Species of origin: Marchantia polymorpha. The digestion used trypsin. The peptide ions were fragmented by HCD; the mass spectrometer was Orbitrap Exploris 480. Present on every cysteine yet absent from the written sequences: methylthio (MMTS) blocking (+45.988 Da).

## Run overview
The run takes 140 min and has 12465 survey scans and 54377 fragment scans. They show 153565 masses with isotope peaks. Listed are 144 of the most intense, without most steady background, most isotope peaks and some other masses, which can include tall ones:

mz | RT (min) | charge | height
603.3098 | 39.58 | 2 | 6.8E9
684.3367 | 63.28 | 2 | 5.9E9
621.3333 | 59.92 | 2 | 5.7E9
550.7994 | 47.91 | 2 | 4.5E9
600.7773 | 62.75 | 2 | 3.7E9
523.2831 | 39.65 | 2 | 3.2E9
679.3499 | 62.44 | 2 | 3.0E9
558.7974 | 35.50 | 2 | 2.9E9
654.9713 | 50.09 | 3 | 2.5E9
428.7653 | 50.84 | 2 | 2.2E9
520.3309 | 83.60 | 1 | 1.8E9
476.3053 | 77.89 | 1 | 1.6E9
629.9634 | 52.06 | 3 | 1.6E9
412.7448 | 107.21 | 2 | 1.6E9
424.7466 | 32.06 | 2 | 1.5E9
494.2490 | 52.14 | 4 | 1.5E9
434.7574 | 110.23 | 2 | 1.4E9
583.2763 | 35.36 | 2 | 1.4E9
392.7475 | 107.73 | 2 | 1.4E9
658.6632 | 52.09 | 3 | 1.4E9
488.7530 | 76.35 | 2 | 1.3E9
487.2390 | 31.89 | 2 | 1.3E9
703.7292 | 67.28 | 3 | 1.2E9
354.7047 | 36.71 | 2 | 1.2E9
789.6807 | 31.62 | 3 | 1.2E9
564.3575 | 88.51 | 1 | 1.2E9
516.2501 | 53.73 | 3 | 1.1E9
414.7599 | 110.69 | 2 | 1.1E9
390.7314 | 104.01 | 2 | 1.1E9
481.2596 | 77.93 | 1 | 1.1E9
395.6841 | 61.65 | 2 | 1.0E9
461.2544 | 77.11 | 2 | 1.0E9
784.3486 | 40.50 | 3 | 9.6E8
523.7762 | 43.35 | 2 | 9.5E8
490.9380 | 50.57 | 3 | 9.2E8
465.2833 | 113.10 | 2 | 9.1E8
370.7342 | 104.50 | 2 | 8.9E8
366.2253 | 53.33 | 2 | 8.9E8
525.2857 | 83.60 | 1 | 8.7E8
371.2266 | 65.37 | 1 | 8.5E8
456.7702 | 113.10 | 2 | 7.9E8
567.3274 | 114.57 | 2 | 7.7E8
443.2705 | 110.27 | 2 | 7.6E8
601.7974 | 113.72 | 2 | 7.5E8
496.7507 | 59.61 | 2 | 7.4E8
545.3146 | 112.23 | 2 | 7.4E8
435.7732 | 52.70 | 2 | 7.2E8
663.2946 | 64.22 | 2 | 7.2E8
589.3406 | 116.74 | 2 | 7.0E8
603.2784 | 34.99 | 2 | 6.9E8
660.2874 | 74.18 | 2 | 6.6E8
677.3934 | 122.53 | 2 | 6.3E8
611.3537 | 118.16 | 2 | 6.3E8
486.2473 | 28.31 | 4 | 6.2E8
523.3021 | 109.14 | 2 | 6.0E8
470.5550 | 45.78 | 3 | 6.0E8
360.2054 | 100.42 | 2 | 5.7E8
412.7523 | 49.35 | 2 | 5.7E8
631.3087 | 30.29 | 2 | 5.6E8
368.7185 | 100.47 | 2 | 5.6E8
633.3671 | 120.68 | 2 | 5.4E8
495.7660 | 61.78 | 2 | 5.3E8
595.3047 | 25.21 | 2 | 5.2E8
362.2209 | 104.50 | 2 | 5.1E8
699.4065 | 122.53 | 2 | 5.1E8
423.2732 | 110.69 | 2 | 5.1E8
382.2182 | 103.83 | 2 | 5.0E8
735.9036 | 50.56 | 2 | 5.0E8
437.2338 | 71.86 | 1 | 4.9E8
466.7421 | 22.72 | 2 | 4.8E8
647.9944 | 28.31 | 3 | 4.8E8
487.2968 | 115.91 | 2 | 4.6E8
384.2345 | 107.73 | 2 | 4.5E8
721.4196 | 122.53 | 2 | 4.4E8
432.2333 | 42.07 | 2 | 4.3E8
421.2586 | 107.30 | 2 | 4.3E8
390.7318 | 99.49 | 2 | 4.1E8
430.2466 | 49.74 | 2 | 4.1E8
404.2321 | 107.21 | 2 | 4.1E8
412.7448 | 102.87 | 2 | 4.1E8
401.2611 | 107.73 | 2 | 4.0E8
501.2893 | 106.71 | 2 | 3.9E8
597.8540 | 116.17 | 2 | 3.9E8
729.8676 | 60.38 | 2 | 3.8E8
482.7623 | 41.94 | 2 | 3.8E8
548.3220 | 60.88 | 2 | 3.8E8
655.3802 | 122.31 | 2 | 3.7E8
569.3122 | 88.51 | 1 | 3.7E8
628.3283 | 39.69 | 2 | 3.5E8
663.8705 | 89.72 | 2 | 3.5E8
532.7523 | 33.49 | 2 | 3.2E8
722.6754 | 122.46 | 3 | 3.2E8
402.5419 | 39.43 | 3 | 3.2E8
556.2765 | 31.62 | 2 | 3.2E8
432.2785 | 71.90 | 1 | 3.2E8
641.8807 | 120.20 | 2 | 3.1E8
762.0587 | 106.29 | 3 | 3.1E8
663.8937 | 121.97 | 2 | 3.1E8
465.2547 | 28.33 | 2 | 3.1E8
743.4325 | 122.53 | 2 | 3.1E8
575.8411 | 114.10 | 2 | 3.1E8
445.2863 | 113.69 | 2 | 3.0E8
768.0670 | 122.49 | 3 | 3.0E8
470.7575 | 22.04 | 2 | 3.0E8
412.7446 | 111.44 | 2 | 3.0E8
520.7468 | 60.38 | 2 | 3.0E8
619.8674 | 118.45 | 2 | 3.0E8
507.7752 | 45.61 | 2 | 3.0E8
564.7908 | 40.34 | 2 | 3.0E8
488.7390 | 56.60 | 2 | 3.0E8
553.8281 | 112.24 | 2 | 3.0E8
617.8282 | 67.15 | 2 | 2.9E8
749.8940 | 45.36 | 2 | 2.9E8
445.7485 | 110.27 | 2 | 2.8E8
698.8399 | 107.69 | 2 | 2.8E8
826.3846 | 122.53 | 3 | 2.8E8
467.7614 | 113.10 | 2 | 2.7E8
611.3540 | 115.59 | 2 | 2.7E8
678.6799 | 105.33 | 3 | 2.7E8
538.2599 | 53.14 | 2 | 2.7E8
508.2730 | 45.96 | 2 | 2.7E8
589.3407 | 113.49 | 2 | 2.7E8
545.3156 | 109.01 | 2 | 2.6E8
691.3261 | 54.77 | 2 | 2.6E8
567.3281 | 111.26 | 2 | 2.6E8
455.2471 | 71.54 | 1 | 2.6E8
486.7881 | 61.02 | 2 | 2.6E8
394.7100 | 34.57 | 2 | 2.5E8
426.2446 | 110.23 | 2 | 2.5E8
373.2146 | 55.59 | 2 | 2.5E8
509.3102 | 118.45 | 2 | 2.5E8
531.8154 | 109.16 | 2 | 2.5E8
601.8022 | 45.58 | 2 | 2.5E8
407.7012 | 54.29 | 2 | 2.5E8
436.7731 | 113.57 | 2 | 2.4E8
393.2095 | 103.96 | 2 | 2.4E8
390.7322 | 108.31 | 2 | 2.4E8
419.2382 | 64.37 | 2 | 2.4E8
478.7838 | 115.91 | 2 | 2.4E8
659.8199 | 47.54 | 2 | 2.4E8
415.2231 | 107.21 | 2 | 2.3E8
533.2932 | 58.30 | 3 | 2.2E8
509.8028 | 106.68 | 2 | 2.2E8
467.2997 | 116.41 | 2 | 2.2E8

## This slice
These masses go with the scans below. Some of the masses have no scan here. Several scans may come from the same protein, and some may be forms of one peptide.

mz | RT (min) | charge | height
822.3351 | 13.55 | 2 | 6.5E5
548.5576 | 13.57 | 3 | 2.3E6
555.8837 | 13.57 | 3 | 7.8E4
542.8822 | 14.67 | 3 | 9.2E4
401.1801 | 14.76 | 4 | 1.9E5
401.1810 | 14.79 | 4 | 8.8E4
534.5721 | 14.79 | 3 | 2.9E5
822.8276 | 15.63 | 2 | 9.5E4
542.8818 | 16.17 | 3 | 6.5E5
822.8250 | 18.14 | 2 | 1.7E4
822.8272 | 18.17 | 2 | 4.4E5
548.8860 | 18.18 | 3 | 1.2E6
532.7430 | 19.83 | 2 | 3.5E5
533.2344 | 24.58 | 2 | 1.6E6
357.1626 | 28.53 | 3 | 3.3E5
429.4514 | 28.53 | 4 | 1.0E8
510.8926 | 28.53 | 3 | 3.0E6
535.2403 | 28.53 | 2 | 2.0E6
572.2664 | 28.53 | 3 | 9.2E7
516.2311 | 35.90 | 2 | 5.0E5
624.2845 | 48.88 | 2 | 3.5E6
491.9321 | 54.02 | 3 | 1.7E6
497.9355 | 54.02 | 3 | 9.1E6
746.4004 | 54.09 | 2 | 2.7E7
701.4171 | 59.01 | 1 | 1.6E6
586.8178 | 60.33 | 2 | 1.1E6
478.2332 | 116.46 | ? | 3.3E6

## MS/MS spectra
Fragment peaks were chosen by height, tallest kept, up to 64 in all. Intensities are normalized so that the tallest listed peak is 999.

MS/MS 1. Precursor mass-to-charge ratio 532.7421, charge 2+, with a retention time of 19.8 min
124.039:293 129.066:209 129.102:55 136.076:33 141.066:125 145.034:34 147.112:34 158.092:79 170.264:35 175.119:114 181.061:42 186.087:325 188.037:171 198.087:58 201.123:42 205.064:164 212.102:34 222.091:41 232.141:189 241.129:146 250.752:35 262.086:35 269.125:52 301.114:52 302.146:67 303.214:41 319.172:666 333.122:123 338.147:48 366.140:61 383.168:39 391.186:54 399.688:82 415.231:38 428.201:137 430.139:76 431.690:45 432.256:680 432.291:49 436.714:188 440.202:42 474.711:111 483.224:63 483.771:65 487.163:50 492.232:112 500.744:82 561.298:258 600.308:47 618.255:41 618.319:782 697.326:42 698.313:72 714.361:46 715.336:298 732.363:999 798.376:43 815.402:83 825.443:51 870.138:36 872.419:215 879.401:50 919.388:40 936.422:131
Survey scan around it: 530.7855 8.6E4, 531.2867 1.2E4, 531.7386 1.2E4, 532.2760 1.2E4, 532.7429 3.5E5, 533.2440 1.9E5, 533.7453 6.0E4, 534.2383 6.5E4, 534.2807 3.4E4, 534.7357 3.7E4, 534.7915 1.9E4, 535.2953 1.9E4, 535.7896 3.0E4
Leading candidate: GAGM[+15.9949]NGEISGR
Posterior probability: 0.99
From: dynamin GTPase (AXG93_1838s1110, A0A176WGT2)
Annotation:
y1 175.119
y2 232.141
y3 319.172
y4 432.256
y5 561.298
y6 618.319
y7 732.363
y8 879.401
y8(2+) 440.202
y9 936.422
b2 129.066
b3 186.087
b4 333.122
y3-17 302.146
y4-17 415.231
y6-18 600.308
y7-17 715.336
y8-64 815.402
y8-17(2+) 431.690
y9-64 872.419
y9-17 919.388
b4-64 269.125
b5-64 383.168
b5-17 430.139
b6-17 487.163
a3 158.092
precursor-64(2+) 500.744
int(IS) 201.123
int(GM[+15.9949]) 205.064
int(M[+15.9949]N) 262.086
int(NGE) 301.114

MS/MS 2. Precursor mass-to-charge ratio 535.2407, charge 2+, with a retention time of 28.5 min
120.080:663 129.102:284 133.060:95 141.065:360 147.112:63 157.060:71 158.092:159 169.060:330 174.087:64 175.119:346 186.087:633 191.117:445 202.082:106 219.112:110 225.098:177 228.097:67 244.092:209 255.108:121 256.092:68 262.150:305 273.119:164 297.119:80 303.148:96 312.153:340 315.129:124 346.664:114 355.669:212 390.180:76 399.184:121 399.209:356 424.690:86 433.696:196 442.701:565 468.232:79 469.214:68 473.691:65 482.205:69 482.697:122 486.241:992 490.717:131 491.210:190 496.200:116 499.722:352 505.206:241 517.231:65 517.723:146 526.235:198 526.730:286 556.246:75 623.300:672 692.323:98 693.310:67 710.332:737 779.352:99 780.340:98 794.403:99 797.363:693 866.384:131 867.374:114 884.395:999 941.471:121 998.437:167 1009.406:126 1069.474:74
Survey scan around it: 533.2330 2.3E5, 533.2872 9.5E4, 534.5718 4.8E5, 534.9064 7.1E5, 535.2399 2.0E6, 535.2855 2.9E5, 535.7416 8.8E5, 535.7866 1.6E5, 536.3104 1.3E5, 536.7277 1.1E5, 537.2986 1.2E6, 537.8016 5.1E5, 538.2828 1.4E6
Leading candidate: ANSSSHSHSR
Posterior probability: 0.99
From: dynamin GTPase (AXG93_1838s1110, A0A176WGT2)
Annotation:
y1 175.119
y2 262.150
y3 399.209
y4 486.241
y5 623.300
y5(2+) 312.153
y6 710.332
y6(2+) 355.669
y7 797.363
y7(2+) 399.184
y8 884.395
y8(2+) 442.701
y9 998.437
y9(2+) 499.722
b2 186.087
b3 273.119
y4-18 468.232
y4-17 469.214
y5-18(2+) 303.148
y6-18 692.323
y6-17 693.310
y6-18(2+) 346.664
y7-18 779.352
y7-17 780.340
y7-18(2+) 390.180
y8-18 866.384
y8-17 867.374
y8-18(2+) 433.696
y9-18(2+) 490.717
y9-17(2+) 491.210
b2-17 169.060
b3-18 255.108
b3-17 256.092
a2 158.092
precursor-18(2+) 526.235
precursor-17(2+) 526.730
precursor 1069.474
int(NS-28) 174.087
int(NS) 202.082
int(SH) 225.098

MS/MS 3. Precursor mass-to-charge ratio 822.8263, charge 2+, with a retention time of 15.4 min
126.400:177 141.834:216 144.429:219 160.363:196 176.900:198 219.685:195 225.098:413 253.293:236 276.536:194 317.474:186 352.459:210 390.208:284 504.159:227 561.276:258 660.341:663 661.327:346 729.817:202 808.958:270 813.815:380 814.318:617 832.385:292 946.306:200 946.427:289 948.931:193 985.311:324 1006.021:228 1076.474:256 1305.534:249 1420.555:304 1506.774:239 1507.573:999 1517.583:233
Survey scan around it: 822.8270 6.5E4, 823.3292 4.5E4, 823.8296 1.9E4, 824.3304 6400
Leading candidate: HSDNDEN[+0.9840]GDVGNQSR
Posterior probability: 0.60
Next best: HSDN[+0.9840]DENGDVGNQSR, probability 0.35
From: dynamin GTPase (AXG93_1838s1110, A0A176WGT2)
Annotation, taking the likeliest candidate:
y3 390.208
y5 561.276
y6 660.341
y8 832.385
y10 1076.474
y12 1305.534
y13 1420.555
y14 1507.573
b2 225.098
b9 985.311
precursor-18(2+) 813.815
precursor-17(2+) 814.318

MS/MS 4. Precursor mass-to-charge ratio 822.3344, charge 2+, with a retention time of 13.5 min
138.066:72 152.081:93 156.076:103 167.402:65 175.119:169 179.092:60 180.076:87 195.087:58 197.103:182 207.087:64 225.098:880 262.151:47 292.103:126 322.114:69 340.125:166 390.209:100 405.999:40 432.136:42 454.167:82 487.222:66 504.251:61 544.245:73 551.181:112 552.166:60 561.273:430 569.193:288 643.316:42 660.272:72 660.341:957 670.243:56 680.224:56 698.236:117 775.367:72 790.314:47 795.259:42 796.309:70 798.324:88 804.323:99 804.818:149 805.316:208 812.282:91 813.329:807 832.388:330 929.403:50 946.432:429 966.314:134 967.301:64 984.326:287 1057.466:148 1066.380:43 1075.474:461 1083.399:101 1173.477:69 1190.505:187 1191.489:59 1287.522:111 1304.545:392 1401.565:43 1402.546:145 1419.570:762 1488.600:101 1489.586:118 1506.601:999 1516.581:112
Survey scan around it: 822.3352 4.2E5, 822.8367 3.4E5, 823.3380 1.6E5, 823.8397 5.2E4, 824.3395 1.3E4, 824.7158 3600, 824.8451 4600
Leading candidate: HSDNDENGDVGNQSR
Posterior probability: 0.99
From: dynamin GTPase (AXG93_1838s1110, A0A176WGT2)
Annotation:
y1 175.119
y2 262.151
y3 390.209
y4 504.251
y5 561.273
y6 660.341
y7 775.367
y8 832.388
y9 946.432
y10 1075.474
y11 1190.505
y12 1304.545
y13 1419.570
y14 1506.601
b2 225.098
b3 340.125
b4 454.167
b5 569.193
b6 698.236
b7 812.282
b9 984.326
b10 1083.399
y4-17 487.222
y5-17 544.245
y6-17 643.316
y9-17 929.403
y10-18 1057.466
y11-17 1173.477
y12-17 1287.522
y13-18 1401.565
y13-17 1402.546
y14-18 1488.600
y14-17 1489.586
b2-18 207.087
b3-18 322.114
b5-18 551.181
b5-17 552.166
b6-18 680.224
b7-17 795.259
b9-18 966.314
b9-17 967.301
a2 197.103
a6 670.243
precursor-18(2+) 813.329
int(SDND) 432.136

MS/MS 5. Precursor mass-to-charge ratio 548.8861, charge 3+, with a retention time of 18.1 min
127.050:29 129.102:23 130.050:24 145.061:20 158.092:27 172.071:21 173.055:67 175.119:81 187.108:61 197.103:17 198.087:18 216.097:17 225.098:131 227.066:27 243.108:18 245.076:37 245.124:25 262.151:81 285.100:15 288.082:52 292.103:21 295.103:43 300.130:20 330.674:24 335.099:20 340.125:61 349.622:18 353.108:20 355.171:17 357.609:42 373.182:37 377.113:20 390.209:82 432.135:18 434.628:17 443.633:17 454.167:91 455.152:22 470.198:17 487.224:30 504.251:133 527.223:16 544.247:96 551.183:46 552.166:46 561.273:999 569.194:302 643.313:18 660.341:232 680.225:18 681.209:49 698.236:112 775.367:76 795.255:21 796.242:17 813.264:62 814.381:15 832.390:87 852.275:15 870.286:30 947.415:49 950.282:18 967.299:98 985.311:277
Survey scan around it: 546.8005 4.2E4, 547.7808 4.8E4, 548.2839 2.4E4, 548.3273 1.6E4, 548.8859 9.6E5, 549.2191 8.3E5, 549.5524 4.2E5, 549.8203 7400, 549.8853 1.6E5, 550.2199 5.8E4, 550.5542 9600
Against scan 4, the neutral mass is about 0.98 Da heavier. Shared peaks include that scan's y1, y2, y3, y4, y5, y6, y7 and y8. Moved by the same mass: that scan's b7 to 813.264, b9 to 985.311, y9 to 947.415.
Leading candidate: HSDNDEN[+0.9840]GDVGNQSR
Posterior probability: 0.99
From: dynamin GTPase (AXG93_1838s1110, A0A176WGT2)
Annotation:
y1 175.119
y2 262.151
y3 390.209
y4 504.251
y5 561.273
y6 660.341
y6(2+) 330.674
y7 775.367
y8 832.390
y9 947.415
b2 225.098
b3 340.125
b4 454.167
b5 569.194
b5(2+) 285.100
b6 698.236
b6(2+) 349.622
b7 813.264
b8 870.286
b9 985.311
y1-17 158.092
y2-17 245.124
y3-17 373.182
y4-17 487.224
y5-17 544.247
y6-17 643.313
y8-18 814.381
b5-18 551.183
b5-17 552.166
b6-18 680.225
b6-17 681.209
b7-18 795.255
b7-17 796.242
b8-18 852.275
b9-18 967.299
a2 197.103
int(N[+0.9840]G-28) 145.061
int(GN) 172.071
int(N[+0.9840]G) 173.055
int(QS-18) 198.087
int(QS) 216.097
int(DE-18) 227.066
int(NQ) 243.108
int(DE) 245.076
int(N[+0.9840]GD) 288.082
int(GNQ) 300.130
int(SDND) 432.135

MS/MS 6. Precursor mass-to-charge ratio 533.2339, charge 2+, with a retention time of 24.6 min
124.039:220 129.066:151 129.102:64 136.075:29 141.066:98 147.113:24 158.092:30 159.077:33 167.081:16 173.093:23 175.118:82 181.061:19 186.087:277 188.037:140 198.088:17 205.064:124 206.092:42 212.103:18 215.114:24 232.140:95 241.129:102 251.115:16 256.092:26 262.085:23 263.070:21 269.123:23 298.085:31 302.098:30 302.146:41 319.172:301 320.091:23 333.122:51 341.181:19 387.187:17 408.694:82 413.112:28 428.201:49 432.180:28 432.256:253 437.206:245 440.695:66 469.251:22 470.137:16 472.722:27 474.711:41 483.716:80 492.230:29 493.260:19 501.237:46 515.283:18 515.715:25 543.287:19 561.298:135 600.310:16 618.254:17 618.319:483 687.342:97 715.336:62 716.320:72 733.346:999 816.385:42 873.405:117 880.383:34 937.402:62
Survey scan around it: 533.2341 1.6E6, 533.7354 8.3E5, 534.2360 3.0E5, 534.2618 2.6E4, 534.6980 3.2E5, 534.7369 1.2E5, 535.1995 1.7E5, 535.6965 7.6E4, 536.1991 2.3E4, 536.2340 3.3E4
Relative to scan 1, the neutral mass is about 0.98 Da heavier. Recurring here: scan 1's b3, b4, y1, y2, y3, y4, y5 and y6. Shifted by that mass, divided by the ion's charge: scan 1's y7 to 733.346, y8 to 880.383, y8(2+) to 440.695, y9 to 937.402.
Leading candidate: GAGM[+15.9949]N[+0.9840]GEISGR
Posterior probability: 0.99
From: dynamin GTPase (AXG93_1838s1110, A0A176WGT2)
Annotation:
y1 175.118
y2 232.140
y3 319.172
y4 432.256
y5 561.298
y6 618.319
y7 733.346
y8 880.383
y8(2+) 440.695
y9 937.402
b2 129.066
b3 186.087
b4 333.122
y2-17 215.114
y3-17 302.146
y5-18 543.287
y6-18 600.310
y7-18 715.336
y7-17 716.320
y8-64 816.385
y8-64(2+) 408.694
y8-17(2+) 432.180
y9-64 873.405
b4-64 269.123
a3 158.092
precursor-64(2+) 501.237
int(GM[+15.9949]) 205.064
int(M[+15.9949]N[+0.9840]) 263.070
int(N[+0.9840]GE) 302.098
int(GM[+15.9949]N[+0.9840]) 320.091
int(GEIS) 387.187

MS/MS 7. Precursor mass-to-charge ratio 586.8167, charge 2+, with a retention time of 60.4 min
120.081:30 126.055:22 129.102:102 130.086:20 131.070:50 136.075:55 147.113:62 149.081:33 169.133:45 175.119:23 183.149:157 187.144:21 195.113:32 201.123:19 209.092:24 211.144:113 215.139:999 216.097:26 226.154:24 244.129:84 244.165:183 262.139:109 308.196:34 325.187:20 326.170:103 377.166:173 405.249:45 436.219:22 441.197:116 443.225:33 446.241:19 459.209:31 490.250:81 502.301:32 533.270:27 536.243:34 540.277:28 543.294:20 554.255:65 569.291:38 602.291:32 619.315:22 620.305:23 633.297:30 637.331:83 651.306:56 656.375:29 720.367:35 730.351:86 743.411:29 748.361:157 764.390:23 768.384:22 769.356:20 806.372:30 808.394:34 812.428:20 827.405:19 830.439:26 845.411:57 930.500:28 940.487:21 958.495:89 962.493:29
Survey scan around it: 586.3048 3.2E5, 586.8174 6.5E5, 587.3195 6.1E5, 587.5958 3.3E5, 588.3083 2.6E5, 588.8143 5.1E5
Leading candidate: LPPPPPGSSQPV
Posterior probability: 0.99
From: dynamin GTPase (AXG93_1838s1110, A0A176WGT2)
Annotation:
y2 215.139
y8 768.384
y10 962.493
b2 211.144
b3 308.196
b4 405.249
b5 502.301
b7 656.375
b8 743.411
b9 830.439
b10 958.495
y3-18 325.187
y3-17 326.170
b9-18 812.428
b10-18 940.487
a2 183.149
a10 930.500
int(PP) 195.113
int(SQ) 216.097
int(PPPGS) 436.219
int(PPPPG) 446.241
int(PPPPGS) 533.270
int(PPPPPG) 543.294
int(PPGSSQ) 554.255

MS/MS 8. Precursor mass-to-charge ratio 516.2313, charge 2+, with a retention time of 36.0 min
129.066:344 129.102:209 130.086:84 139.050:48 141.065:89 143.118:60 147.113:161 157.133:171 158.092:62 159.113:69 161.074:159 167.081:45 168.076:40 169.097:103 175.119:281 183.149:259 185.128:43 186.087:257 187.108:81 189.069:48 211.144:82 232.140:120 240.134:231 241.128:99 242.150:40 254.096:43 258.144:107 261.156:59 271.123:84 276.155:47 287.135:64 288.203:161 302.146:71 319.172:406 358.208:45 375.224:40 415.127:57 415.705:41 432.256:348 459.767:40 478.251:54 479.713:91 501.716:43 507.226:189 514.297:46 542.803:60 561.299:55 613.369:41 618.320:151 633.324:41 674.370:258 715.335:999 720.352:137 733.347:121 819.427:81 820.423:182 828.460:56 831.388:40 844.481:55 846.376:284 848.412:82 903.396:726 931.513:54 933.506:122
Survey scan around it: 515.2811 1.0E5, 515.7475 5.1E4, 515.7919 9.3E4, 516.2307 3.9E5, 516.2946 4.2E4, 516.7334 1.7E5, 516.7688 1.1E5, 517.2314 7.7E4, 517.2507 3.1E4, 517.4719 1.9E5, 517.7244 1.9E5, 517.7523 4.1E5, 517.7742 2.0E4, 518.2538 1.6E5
Relative to scan 1, this peptide measures about 33.02 Da lighter. Recurring here: that scan's b2, b3, y1, y2, y3, y4, y5 and y6. Moved by the same mass: scan 1's y8 to 846.376, y9 to 903.396.
Leading candidate: GAGMN[-17.0265]GEISGR
Posterior probability: 0.75
From: dynamin GTPase (AXG93_1838s1110, A0A176WGT2), if the peptide is right
Annotation:
y1 175.119
y2 232.140
y3 319.172
y4 432.256
y5 561.299
y6 618.320
y7 715.335
y8 846.376
y9 903.396
b2 129.066
b3 186.087
y3-17 302.146
b3-18 168.076
a3 158.092
precursor-18(2+) 507.226
int(GM-28) 161.074
int(GM) 189.069
int(ISG-18) 240.134
int(ISG) 258.144
int(MN[-17.0265]GE) 415.127

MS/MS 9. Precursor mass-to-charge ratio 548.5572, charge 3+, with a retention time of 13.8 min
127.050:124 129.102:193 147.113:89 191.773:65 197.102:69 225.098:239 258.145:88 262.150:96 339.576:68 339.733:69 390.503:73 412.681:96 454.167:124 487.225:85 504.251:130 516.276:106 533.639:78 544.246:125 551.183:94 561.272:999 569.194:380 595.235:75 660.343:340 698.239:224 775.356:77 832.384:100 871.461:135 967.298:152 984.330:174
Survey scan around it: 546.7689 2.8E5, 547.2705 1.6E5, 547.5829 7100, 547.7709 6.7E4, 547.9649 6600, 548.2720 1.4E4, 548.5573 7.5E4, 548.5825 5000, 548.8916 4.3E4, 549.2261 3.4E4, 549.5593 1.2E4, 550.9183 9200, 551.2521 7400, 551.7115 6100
Same neutral mass as scan 4, at another charge and at about the same time. The peaks in common include scan 4's b5, b6, b9, y2, y4, y5, y6 and y8.
Leading candidate: HSDNDENGDVGNQSR
Posterior probability: 0.99
From: dynamin GTPase (AXG93_1838s1110, A0A176WGT2)
Annotation:
y2 262.150
y4 504.251
y5 561.272
y6 660.343
y8 832.384
b2 225.098
b4 454.167
b5 569.194
b6 698.239
b9 984.330
y4-17 487.225
y5-17 544.246
b5-18 551.183
b9-17 967.298
a2 197.102

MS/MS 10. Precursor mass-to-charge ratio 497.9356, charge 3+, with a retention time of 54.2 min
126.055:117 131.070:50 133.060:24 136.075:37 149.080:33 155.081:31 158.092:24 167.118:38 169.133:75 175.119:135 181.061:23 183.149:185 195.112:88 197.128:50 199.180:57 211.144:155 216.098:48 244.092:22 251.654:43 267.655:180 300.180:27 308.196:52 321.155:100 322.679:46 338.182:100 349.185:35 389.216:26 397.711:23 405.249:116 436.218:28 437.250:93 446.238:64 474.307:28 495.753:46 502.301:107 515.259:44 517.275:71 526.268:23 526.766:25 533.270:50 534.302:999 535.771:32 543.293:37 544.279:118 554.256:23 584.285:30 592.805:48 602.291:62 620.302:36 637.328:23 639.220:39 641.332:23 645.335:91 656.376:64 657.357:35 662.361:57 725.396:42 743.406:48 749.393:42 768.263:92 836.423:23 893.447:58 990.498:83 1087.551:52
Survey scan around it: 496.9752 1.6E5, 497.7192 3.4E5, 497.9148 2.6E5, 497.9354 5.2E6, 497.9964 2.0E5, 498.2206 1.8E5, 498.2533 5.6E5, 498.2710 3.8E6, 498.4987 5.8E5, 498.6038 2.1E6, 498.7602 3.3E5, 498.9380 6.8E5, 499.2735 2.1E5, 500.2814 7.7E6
Compared with scan 7, the neutral mass is about 319.17 Da heavier. The peaks in common include scan 7's b2, b3, b4, b5, b7 and b8. Shifted by that mass: that scan's y2 to 534.302 (y4 here), y8 to 1087.551 (y10 here).
Leading candidate: LPPPPPGSSQPVYR
Posterior probability: 0.98
From: dynamin GTPase (AXG93_1838s1110, A0A176WGT2)
Annotation:
y1 175.119
y2 338.182
y3 437.250
y4 534.302
y4(2+) 267.655
y5 662.361
y6 749.393
y7 836.423
y8 893.447
y9 990.498
y9(2+) 495.753
y10 1087.551
y10(2+) 544.279
y11(2+) 592.805
y12(2+) 641.332
b2 211.144
b3 308.196
b4 405.249
b5 502.301
b7 656.376
b8 743.406
y1-17 158.092
y2-17 321.155
y4-17 517.275
y5-17 645.335
y10-17(2+) 535.771
b8-18 725.396
a2 183.149
a5 474.307
int(PG) 155.081
int(PP-28) 167.118
int(PV-28) 169.133
int(PP) 195.112
int(PV) 197.128
int(SQ) 216.098
int(PPPG) 349.185
int(PPPP) 389.216
int(PPPGS) 436.218
int(PPPPG) 446.238
int(PPPPGS) 533.270
int(PPPPPG) 543.293
int(PPGSSQ) 554.256
Y immonium 136.075

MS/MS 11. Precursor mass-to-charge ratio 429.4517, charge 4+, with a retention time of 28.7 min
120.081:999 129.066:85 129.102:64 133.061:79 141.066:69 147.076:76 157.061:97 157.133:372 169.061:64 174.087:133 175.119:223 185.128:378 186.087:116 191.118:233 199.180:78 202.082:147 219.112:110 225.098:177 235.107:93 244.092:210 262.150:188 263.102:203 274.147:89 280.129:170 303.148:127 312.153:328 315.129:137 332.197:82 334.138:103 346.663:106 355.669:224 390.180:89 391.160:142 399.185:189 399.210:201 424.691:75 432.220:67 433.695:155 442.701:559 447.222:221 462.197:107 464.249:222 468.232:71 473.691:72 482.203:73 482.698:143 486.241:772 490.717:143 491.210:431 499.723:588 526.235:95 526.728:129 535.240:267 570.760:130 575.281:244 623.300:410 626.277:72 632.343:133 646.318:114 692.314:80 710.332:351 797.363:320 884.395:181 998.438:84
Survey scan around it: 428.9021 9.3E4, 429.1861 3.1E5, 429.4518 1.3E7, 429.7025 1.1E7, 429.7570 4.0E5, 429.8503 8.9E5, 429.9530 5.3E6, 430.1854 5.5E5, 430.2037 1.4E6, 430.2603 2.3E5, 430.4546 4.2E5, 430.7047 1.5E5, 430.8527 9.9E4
Compared with scan 2, this peptide measures about 645.31 Da heavier. The two peak together, so the shorter may have broken off the longer in the ion source. Shared peaks include scan 2's y6, y6(2+), y7, y7(2+), y8, y8(2+), y9 and y9(2+).
Leading candidate: LAFDQAANSSSHSHSR
Posterior probability: 0.99
From: dynamin GTPase (AXG93_1838s1110, A0A176WGT2)
Annotation:
y1 175.119
y2 262.150
y3 399.210
y4 486.241
y5 623.300
y5(2+) 312.153
y6 710.332
y6(2+) 355.669
y7 797.363
y7(2+) 399.185
y8 884.395
y8(2+) 442.701
y9 998.438
y9(2+) 499.723
y10(2+) 535.240
y11(2+) 570.760
b2 185.128
b3 332.197
b4 447.222
b5 575.281
b6 646.318
y4-18 468.232
y5-18(2+) 303.148
y6-18(2+) 346.663
y7-18(2+) 390.180
y8-18(2+) 433.695
y9-18(2+) 490.717
y9-17(2+) 491.210
y10-18(2+) 526.235
y10-17(2+) 526.728
y12-17(2+) 626.277
a2 157.133
int(NS-28) 174.087
int(AN) 186.087
int(AF-28) 191.118
int(NS) 202.082
int(AF) 219.112
int(SH) 225.098
int(FD-28) 235.107
int(DQ) 244.092
int(FD) 263.102
int(DQA) 315.129
int(AFD) 334.138
int(FDQ) 391.160
int(AFDQ) 462.197
F immonium 120.081

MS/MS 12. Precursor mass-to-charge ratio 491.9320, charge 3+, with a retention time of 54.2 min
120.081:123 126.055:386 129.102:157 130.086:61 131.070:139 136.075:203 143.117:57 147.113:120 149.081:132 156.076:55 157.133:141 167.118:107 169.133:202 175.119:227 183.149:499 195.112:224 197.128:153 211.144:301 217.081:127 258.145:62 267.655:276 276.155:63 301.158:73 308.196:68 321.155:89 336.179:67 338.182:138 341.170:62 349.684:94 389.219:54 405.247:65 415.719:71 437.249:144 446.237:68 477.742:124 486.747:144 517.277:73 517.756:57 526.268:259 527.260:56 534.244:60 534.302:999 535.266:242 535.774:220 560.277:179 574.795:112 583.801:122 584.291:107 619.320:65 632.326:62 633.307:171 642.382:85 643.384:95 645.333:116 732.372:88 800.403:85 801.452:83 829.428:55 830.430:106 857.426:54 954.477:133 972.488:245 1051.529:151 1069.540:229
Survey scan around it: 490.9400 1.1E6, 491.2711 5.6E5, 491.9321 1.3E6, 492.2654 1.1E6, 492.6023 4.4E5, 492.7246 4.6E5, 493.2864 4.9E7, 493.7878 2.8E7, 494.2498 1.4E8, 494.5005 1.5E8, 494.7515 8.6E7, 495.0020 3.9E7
Compared with scan 10, the neutral mass is about 18.01 Da lighter. Shared peaks include scan 10's b2, b3, b4, y1, y2, y3, y4 and y4(2+). Shifted by that mass, divided by the ion's charge: scan 10's y9 to 972.488, y9(2+) to 486.747, y10 to 1069.540, y11(2+) to 583.801, y12(2+) to 632.326.
Leading candidate: LPPPPPGS[-18.0106]SQPVYR
Posterior probability: 0.55
Next best: LPPPPPGSS[-18.0106]QPVYR, probability 0.30
From: dynamin GTPase (AXG93_1838s1110, A0A176WGT2)
Annotation, taking the likeliest candidate:
y1 175.119
y2 338.182
y3 437.249
y4 534.302
y4(2+) 267.655
y9 972.488
y9(2+) 486.747
y10 1069.540
y11(2+) 583.801
y12(2+) 632.326
b2 211.144
b3 308.196
b4 405.247
y2-17 321.155
y4-17 517.277
y5-17 645.333
y6-17 732.372
y7-18 800.403
y8-18 857.426
y9-18 954.477
y9-18(2+) 477.742
y10-18 1051.529
y10-18(2+) 526.268
y11-18(2+) 574.795
a2 183.149
int(PP-28) 167.118
int(PV-28) 169.133
int(PP) 195.112
int(PV) 197.128
int(PPPP) 389.219
int(PPPPG) 446.237
Y immonium 136.075

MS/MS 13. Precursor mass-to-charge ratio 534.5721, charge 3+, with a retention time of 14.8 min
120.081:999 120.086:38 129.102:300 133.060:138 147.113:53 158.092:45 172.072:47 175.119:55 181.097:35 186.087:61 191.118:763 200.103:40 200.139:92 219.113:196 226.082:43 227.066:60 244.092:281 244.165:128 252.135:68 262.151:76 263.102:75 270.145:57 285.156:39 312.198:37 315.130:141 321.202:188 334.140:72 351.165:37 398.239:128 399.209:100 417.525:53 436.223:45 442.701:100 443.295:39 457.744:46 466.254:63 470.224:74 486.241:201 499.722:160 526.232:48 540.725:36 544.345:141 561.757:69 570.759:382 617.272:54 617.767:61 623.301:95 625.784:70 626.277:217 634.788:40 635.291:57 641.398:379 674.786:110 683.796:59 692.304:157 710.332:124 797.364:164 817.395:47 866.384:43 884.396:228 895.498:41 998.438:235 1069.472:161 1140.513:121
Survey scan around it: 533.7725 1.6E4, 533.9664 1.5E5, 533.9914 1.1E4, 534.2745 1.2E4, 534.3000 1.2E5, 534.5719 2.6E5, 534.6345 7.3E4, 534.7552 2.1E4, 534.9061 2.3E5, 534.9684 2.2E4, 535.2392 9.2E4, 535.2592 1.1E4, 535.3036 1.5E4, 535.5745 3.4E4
Compared with scan 11, the neutral mass is about 113.08 Da lighter. Shared peaks include that scan's y5, y6, y7, y8, y8(2+), y9, y9(2+) and y11(2+). Moved by the same mass: that scan's b3 to 219.113 (b2 here), b4 to 334.140 (b3 here).
Leading candidate: AFDQAANSSSHSHSR
Posterior probability: 0.99
From: dynamin GTPase (AXG93_1838s1110, A0A176WGT2)
Annotation:
y1 175.119
y2 262.151
y3 399.209
y4 486.241
y5 623.301
y6 710.332
y7 797.364
y8 884.396
y8(2+) 442.701
y9 998.438
y9(2+) 499.722
y10 1069.472
y11 1140.513
y11(2+) 570.759
y12(2+) 634.788
y13(2+) 692.304
b2 219.113
b3 334.140
y1-17 158.092
y8-18 866.384
y10-18(2+) 526.232
y11-18(2+) 561.757
y12-18(2+) 625.784
y12-17(2+) 626.277
y13-17(2+) 683.796
a2 191.118
int(AN) 186.087
int(QA) 200.103
int(DQ) 244.092
int(FD) 263.102
int(DQA) 315.130
F immonium 120.081
y12(2+)+i 635.291

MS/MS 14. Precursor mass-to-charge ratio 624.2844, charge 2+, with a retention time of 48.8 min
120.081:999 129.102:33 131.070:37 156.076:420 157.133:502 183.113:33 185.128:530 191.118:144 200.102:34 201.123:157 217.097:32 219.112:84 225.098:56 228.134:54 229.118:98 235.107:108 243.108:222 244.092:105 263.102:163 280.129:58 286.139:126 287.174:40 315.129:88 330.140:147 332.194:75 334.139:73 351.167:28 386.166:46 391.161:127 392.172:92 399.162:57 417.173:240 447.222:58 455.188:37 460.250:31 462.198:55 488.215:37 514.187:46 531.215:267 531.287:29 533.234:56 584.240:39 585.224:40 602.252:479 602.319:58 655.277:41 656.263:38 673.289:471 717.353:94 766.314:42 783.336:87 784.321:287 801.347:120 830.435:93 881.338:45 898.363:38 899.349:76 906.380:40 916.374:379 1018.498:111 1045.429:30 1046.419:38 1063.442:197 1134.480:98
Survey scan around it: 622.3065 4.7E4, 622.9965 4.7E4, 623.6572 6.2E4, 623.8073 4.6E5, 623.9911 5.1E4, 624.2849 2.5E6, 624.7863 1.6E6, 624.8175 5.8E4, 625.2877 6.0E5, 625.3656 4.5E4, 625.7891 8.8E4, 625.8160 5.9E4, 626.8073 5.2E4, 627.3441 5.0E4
Compared with scan 11, the neutral mass is about 467.22 Da lighter. Recurring here: scan 11's b2, b3 and b4. Shifted by that mass: scan 11's y5 to 156.076 (y1 here), y6 to 243.108 (y2 here), y7 to 330.140 (y3 here), y8 to 417.173 (y4 here), y9 to 531.215 (y5 here).
Leading candidate: LAFDQAANSSSH
Posterior probability: 0.99
From: dynamin GTPase (AXG93_1838s1110, A0A176WGT2)
Annotation:
y1 156.076
y2 243.108
y3 330.140
y4 417.173
y5 531.215
y6 602.252
y7 673.289
y8 801.347
y9 916.374
y10 1063.442
y11 1134.480
b2 185.128
b3 332.194
b4 447.222
b7 717.353
y2-18 225.098
y4-18 399.162
y5-17 514.187
y6-18 584.240
y6-17 585.224
y7-18 655.277
y7-17 656.263
y8-18 783.336
y8-17 784.321
y8-18(2+) 392.172
y9-18 898.363
y9-17 899.349
y10-18 1045.429
y10-17 1046.419
a2 157.133
int(AF-28) 191.118
int(QA) 200.102
int(AF) 219.112
int(FD-28) 235.107
int(DQ) 244.092
int(FD) 263.102
int(DQA) 315.129
int(AFD) 334.139
int(DQAA) 386.166
int(FDQ) 391.161
int(AFDQ) 462.198
F immonium 120.081

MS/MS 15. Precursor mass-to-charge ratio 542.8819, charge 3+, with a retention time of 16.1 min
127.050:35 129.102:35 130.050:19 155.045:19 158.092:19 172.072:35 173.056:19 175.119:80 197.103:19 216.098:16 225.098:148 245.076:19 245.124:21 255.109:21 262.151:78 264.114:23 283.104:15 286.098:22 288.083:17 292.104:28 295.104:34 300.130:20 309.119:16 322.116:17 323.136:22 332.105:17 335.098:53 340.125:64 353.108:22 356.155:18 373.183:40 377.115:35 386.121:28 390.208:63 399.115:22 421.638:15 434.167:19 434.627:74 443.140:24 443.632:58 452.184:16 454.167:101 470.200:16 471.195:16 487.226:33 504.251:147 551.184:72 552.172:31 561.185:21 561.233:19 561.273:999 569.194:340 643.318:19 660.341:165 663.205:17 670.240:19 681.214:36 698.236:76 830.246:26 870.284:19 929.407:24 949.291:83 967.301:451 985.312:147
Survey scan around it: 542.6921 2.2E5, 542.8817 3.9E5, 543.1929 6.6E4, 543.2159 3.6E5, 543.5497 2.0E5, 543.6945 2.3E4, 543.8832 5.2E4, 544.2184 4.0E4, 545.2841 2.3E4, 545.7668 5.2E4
Relative to scan 9, the neutral mass is about 17.03 Da lighter. Recurring here: scan 9's b2, b4, b5, b6, y2, y4, y5 and y6. Moved by the same mass: scan 9's b9 to 967.301.
Leading candidate: HSDNDEN[-17.0265]GDVGNQSR
Posterior probability: 0.70
From: dynamin GTPase (AXG93_1838s1110, A0A176WGT2), if the peptide is right
Annotation:
y1 175.119
y2 262.151
y3 390.208
y4 504.251
y5 561.273
y6 660.341
y9 929.407
b2 225.098
b3 340.125
b4 454.167
b5 569.194
b6 698.236
b9 967.301
y1-17 158.092
y2-17 245.124
y3-17 373.183
y4-17 487.226
y6-17 643.318
b3-18 322.116
b5-18 551.184
b5-17 552.172
b6-17 681.214
b9-18 949.291
a2 197.103
a6 670.240
int(N[-17.0265]G-28) 127.050
int(N[-17.0265]G) 155.045
int(GN) 172.072
int(GD) 173.056
int(QS) 216.098
int(DE) 245.076
int(GNQ) 300.130
int(DEN[-17.0265]G) 399.115

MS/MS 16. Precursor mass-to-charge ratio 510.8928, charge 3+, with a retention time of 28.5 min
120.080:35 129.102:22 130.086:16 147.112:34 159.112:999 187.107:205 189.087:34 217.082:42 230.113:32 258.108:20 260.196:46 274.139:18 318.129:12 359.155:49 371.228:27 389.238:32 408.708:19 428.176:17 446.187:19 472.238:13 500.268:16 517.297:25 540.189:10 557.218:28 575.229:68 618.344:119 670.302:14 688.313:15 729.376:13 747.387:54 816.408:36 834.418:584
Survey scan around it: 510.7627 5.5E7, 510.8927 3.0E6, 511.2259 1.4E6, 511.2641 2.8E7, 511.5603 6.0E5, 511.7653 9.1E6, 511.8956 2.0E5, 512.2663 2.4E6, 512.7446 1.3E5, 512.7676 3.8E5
Leading candidate: FDQAANSSSHSHSR
Posterior probability: 0.35
From: dynamin GTPase (AXG93_1838s1110, A0A176WGT2), if the peptide is right
Annotation:
F immonium 120.080

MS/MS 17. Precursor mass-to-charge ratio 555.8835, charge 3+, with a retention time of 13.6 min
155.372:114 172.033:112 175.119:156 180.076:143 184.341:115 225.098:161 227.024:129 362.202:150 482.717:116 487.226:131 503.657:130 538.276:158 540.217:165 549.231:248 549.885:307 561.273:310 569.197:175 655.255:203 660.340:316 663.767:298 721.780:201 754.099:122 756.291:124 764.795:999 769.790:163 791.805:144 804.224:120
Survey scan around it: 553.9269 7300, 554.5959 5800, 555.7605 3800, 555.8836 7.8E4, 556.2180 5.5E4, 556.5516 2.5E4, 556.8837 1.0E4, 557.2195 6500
Compared with scan 4, the neutral mass is about 21.97 Da heavier. Recurring here: scan 4's b2, b5, y1, y5 and y6.
Leading candidate: HSDNDENGDVGNQSR, carrying a sodium ion in place of a proton (+21.982 Da) at an undetermined site
Posterior probability: 0.90
From: dynamin GTPase (AXG93_1838s1110, A0A176WGT2)
Annotation:
y1 175.119
y5 561.273
y6 660.340
y10(2+) 549.231
y12(2+) 663.767
y14(2+) 764.795
b2 225.098
b5 569.197
b9(2+) 503.657
y4-17 487.226
y12-17(2+) 655.255
precursor-18(3+) 549.885

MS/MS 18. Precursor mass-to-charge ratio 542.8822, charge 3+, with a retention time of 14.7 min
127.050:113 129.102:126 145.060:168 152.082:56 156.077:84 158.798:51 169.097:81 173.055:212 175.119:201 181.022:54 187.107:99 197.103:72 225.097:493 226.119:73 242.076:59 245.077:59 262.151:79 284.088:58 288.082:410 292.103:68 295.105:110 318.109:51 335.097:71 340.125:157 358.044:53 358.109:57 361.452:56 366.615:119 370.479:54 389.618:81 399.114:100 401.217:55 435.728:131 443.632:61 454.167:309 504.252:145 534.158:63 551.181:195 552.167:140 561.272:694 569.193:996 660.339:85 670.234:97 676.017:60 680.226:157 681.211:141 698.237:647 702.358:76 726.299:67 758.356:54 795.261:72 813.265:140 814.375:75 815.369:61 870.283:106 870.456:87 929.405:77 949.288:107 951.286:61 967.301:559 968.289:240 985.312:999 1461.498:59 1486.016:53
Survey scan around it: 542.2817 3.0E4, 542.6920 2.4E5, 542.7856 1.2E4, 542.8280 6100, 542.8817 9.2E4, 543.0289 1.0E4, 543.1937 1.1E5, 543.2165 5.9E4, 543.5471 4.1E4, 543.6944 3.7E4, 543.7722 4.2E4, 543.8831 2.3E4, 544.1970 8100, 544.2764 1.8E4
Compared with scan 9, this peptide measures about 17.03 Da lighter. Recurring here: scan 9's b2, b4, b5, b6, y2, y4, y5 and y6. Shifted by that mass: that scan's b9 to 967.301.
Leading candidate: HSDNDEN[-17.0265]GDVGNQSR
Posterior probability: 0.70
From: dynamin GTPase (AXG93_1838s1110, A0A176WGT2), if the peptide is right
Annotation:
y1 175.119
y2 262.151
y4 504.252
y5 561.272
y6 660.339
y9 929.405
b2 225.097
b3 340.125
b4 454.167
b5 569.193
b6 698.237
b7 795.261
b9 967.301
y8-18 814.375
y8-17 815.369
b5-18 551.181
b5-17 552.167
b6-18 680.226
b6-17 681.211
b7-17(2+) 389.618
b9-18 949.288
a2 197.103
int(GD-28) 145.060
int(GD) 173.055
int(DE) 245.077
int(EN[-17.0265]G) 284.088
int(DEN[-17.0265]G) 399.114

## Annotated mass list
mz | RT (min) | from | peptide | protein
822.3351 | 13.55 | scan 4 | HSDNDENGDVGNQSR | dynamin GTPase (A0A176WGT2)
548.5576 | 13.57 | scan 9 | HSDNDENGDVGNQSR | dynamin GTPase (A0A176WGT2)
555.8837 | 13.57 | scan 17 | HSDNDENGDVGNQSR, carrying a sodium ion in place of a proton (+21.982 Da) at an undetermined site | dynamin GTPase (A0A176WGT2)
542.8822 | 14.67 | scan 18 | HSDNDEN[-17.0265]GDVGNQSR (uncertain) | dynamin GTPase (A0A176WGT2), if the peptide is right
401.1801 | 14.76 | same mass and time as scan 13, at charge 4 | AFDQAANSSSHSHSR | dynamin GTPase (A0A176WGT2)
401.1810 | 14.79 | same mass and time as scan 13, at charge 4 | AFDQAANSSSHSHSR | dynamin GTPase (A0A176WGT2)
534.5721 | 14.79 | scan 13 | AFDQAANSSSHSHSR | dynamin GTPase (A0A176WGT2)
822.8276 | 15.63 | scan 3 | HSDNDEN[+0.9840]GDVGNQSR (site uncertain) | dynamin GTPase (A0A176WGT2)
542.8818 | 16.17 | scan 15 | HSDNDEN[-17.0265]GDVGNQSR (uncertain) | dynamin GTPase (A0A176WGT2), if the peptide is right
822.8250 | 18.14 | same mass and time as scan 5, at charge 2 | HSDNDEN[+0.9840]GDVGNQSR | dynamin GTPase (A0A176WGT2)
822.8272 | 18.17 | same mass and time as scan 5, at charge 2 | HSDNDEN[+0.9840]GDVGNQSR | dynamin GTPase (A0A176WGT2)
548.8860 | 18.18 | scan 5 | HSDNDEN[+0.9840]GDVGNQSR | dynamin GTPase (A0A176WGT2)
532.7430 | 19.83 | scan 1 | GAGM[+15.9949]NGEISGR | dynamin GTPase (A0A176WGT2)
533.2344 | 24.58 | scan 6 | GAGM[+15.9949]N[+0.9840]GEISGR | dynamin GTPase (A0A176WGT2)
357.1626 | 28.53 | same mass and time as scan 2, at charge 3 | ANSSSHSHSR | dynamin GTPase (A0A176WGT2)
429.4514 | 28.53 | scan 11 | LAFDQAANSSSHSHSR | dynamin GTPase (A0A176WGT2)
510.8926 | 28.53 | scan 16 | FDQAANSSSHSHSR (only a guess) | dynamin GTPase (A0A176WGT2), if the peptide is right
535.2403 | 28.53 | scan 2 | ANSSSHSHSR | dynamin GTPase (A0A176WGT2)
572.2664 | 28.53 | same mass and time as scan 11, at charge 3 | LAFDQAANSSSHSHSR | dynamin GTPase (A0A176WGT2)
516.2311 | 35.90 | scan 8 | GAGMN[-17.0265]GEISGR (uncertain) | dynamin GTPase (A0A176WGT2), if the peptide is right
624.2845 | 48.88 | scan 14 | LAFDQAANSSSH | dynamin GTPase (A0A176WGT2)
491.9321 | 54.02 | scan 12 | LPPPPPGS[-18.0106]SQPVYR (site uncertain) | dynamin GTPase (A0A176WGT2)
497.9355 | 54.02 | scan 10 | LPPPPPGSSQPVYR | dynamin GTPase (A0A176WGT2)
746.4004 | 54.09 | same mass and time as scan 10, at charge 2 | LPPPPPGSSQPVYR | dynamin GTPase (A0A176WGT2)
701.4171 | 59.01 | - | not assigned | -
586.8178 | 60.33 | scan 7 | LPPPPPGSSQPV | dynamin GTPase (A0A176WGT2)
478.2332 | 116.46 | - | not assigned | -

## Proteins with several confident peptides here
- Scans 1, 2, 3, 4, 5, 6, 7, 9, 10, 11, 12, 13, 14 and 17: 8 peptides of dynamin GTPase (AXG93_1838s1110, A0A176WGT2). These scans cover residues 885-900, 910-935 and 941-954 of its 955 residues. Scans 8, 15, 16 and 18 may belong here too.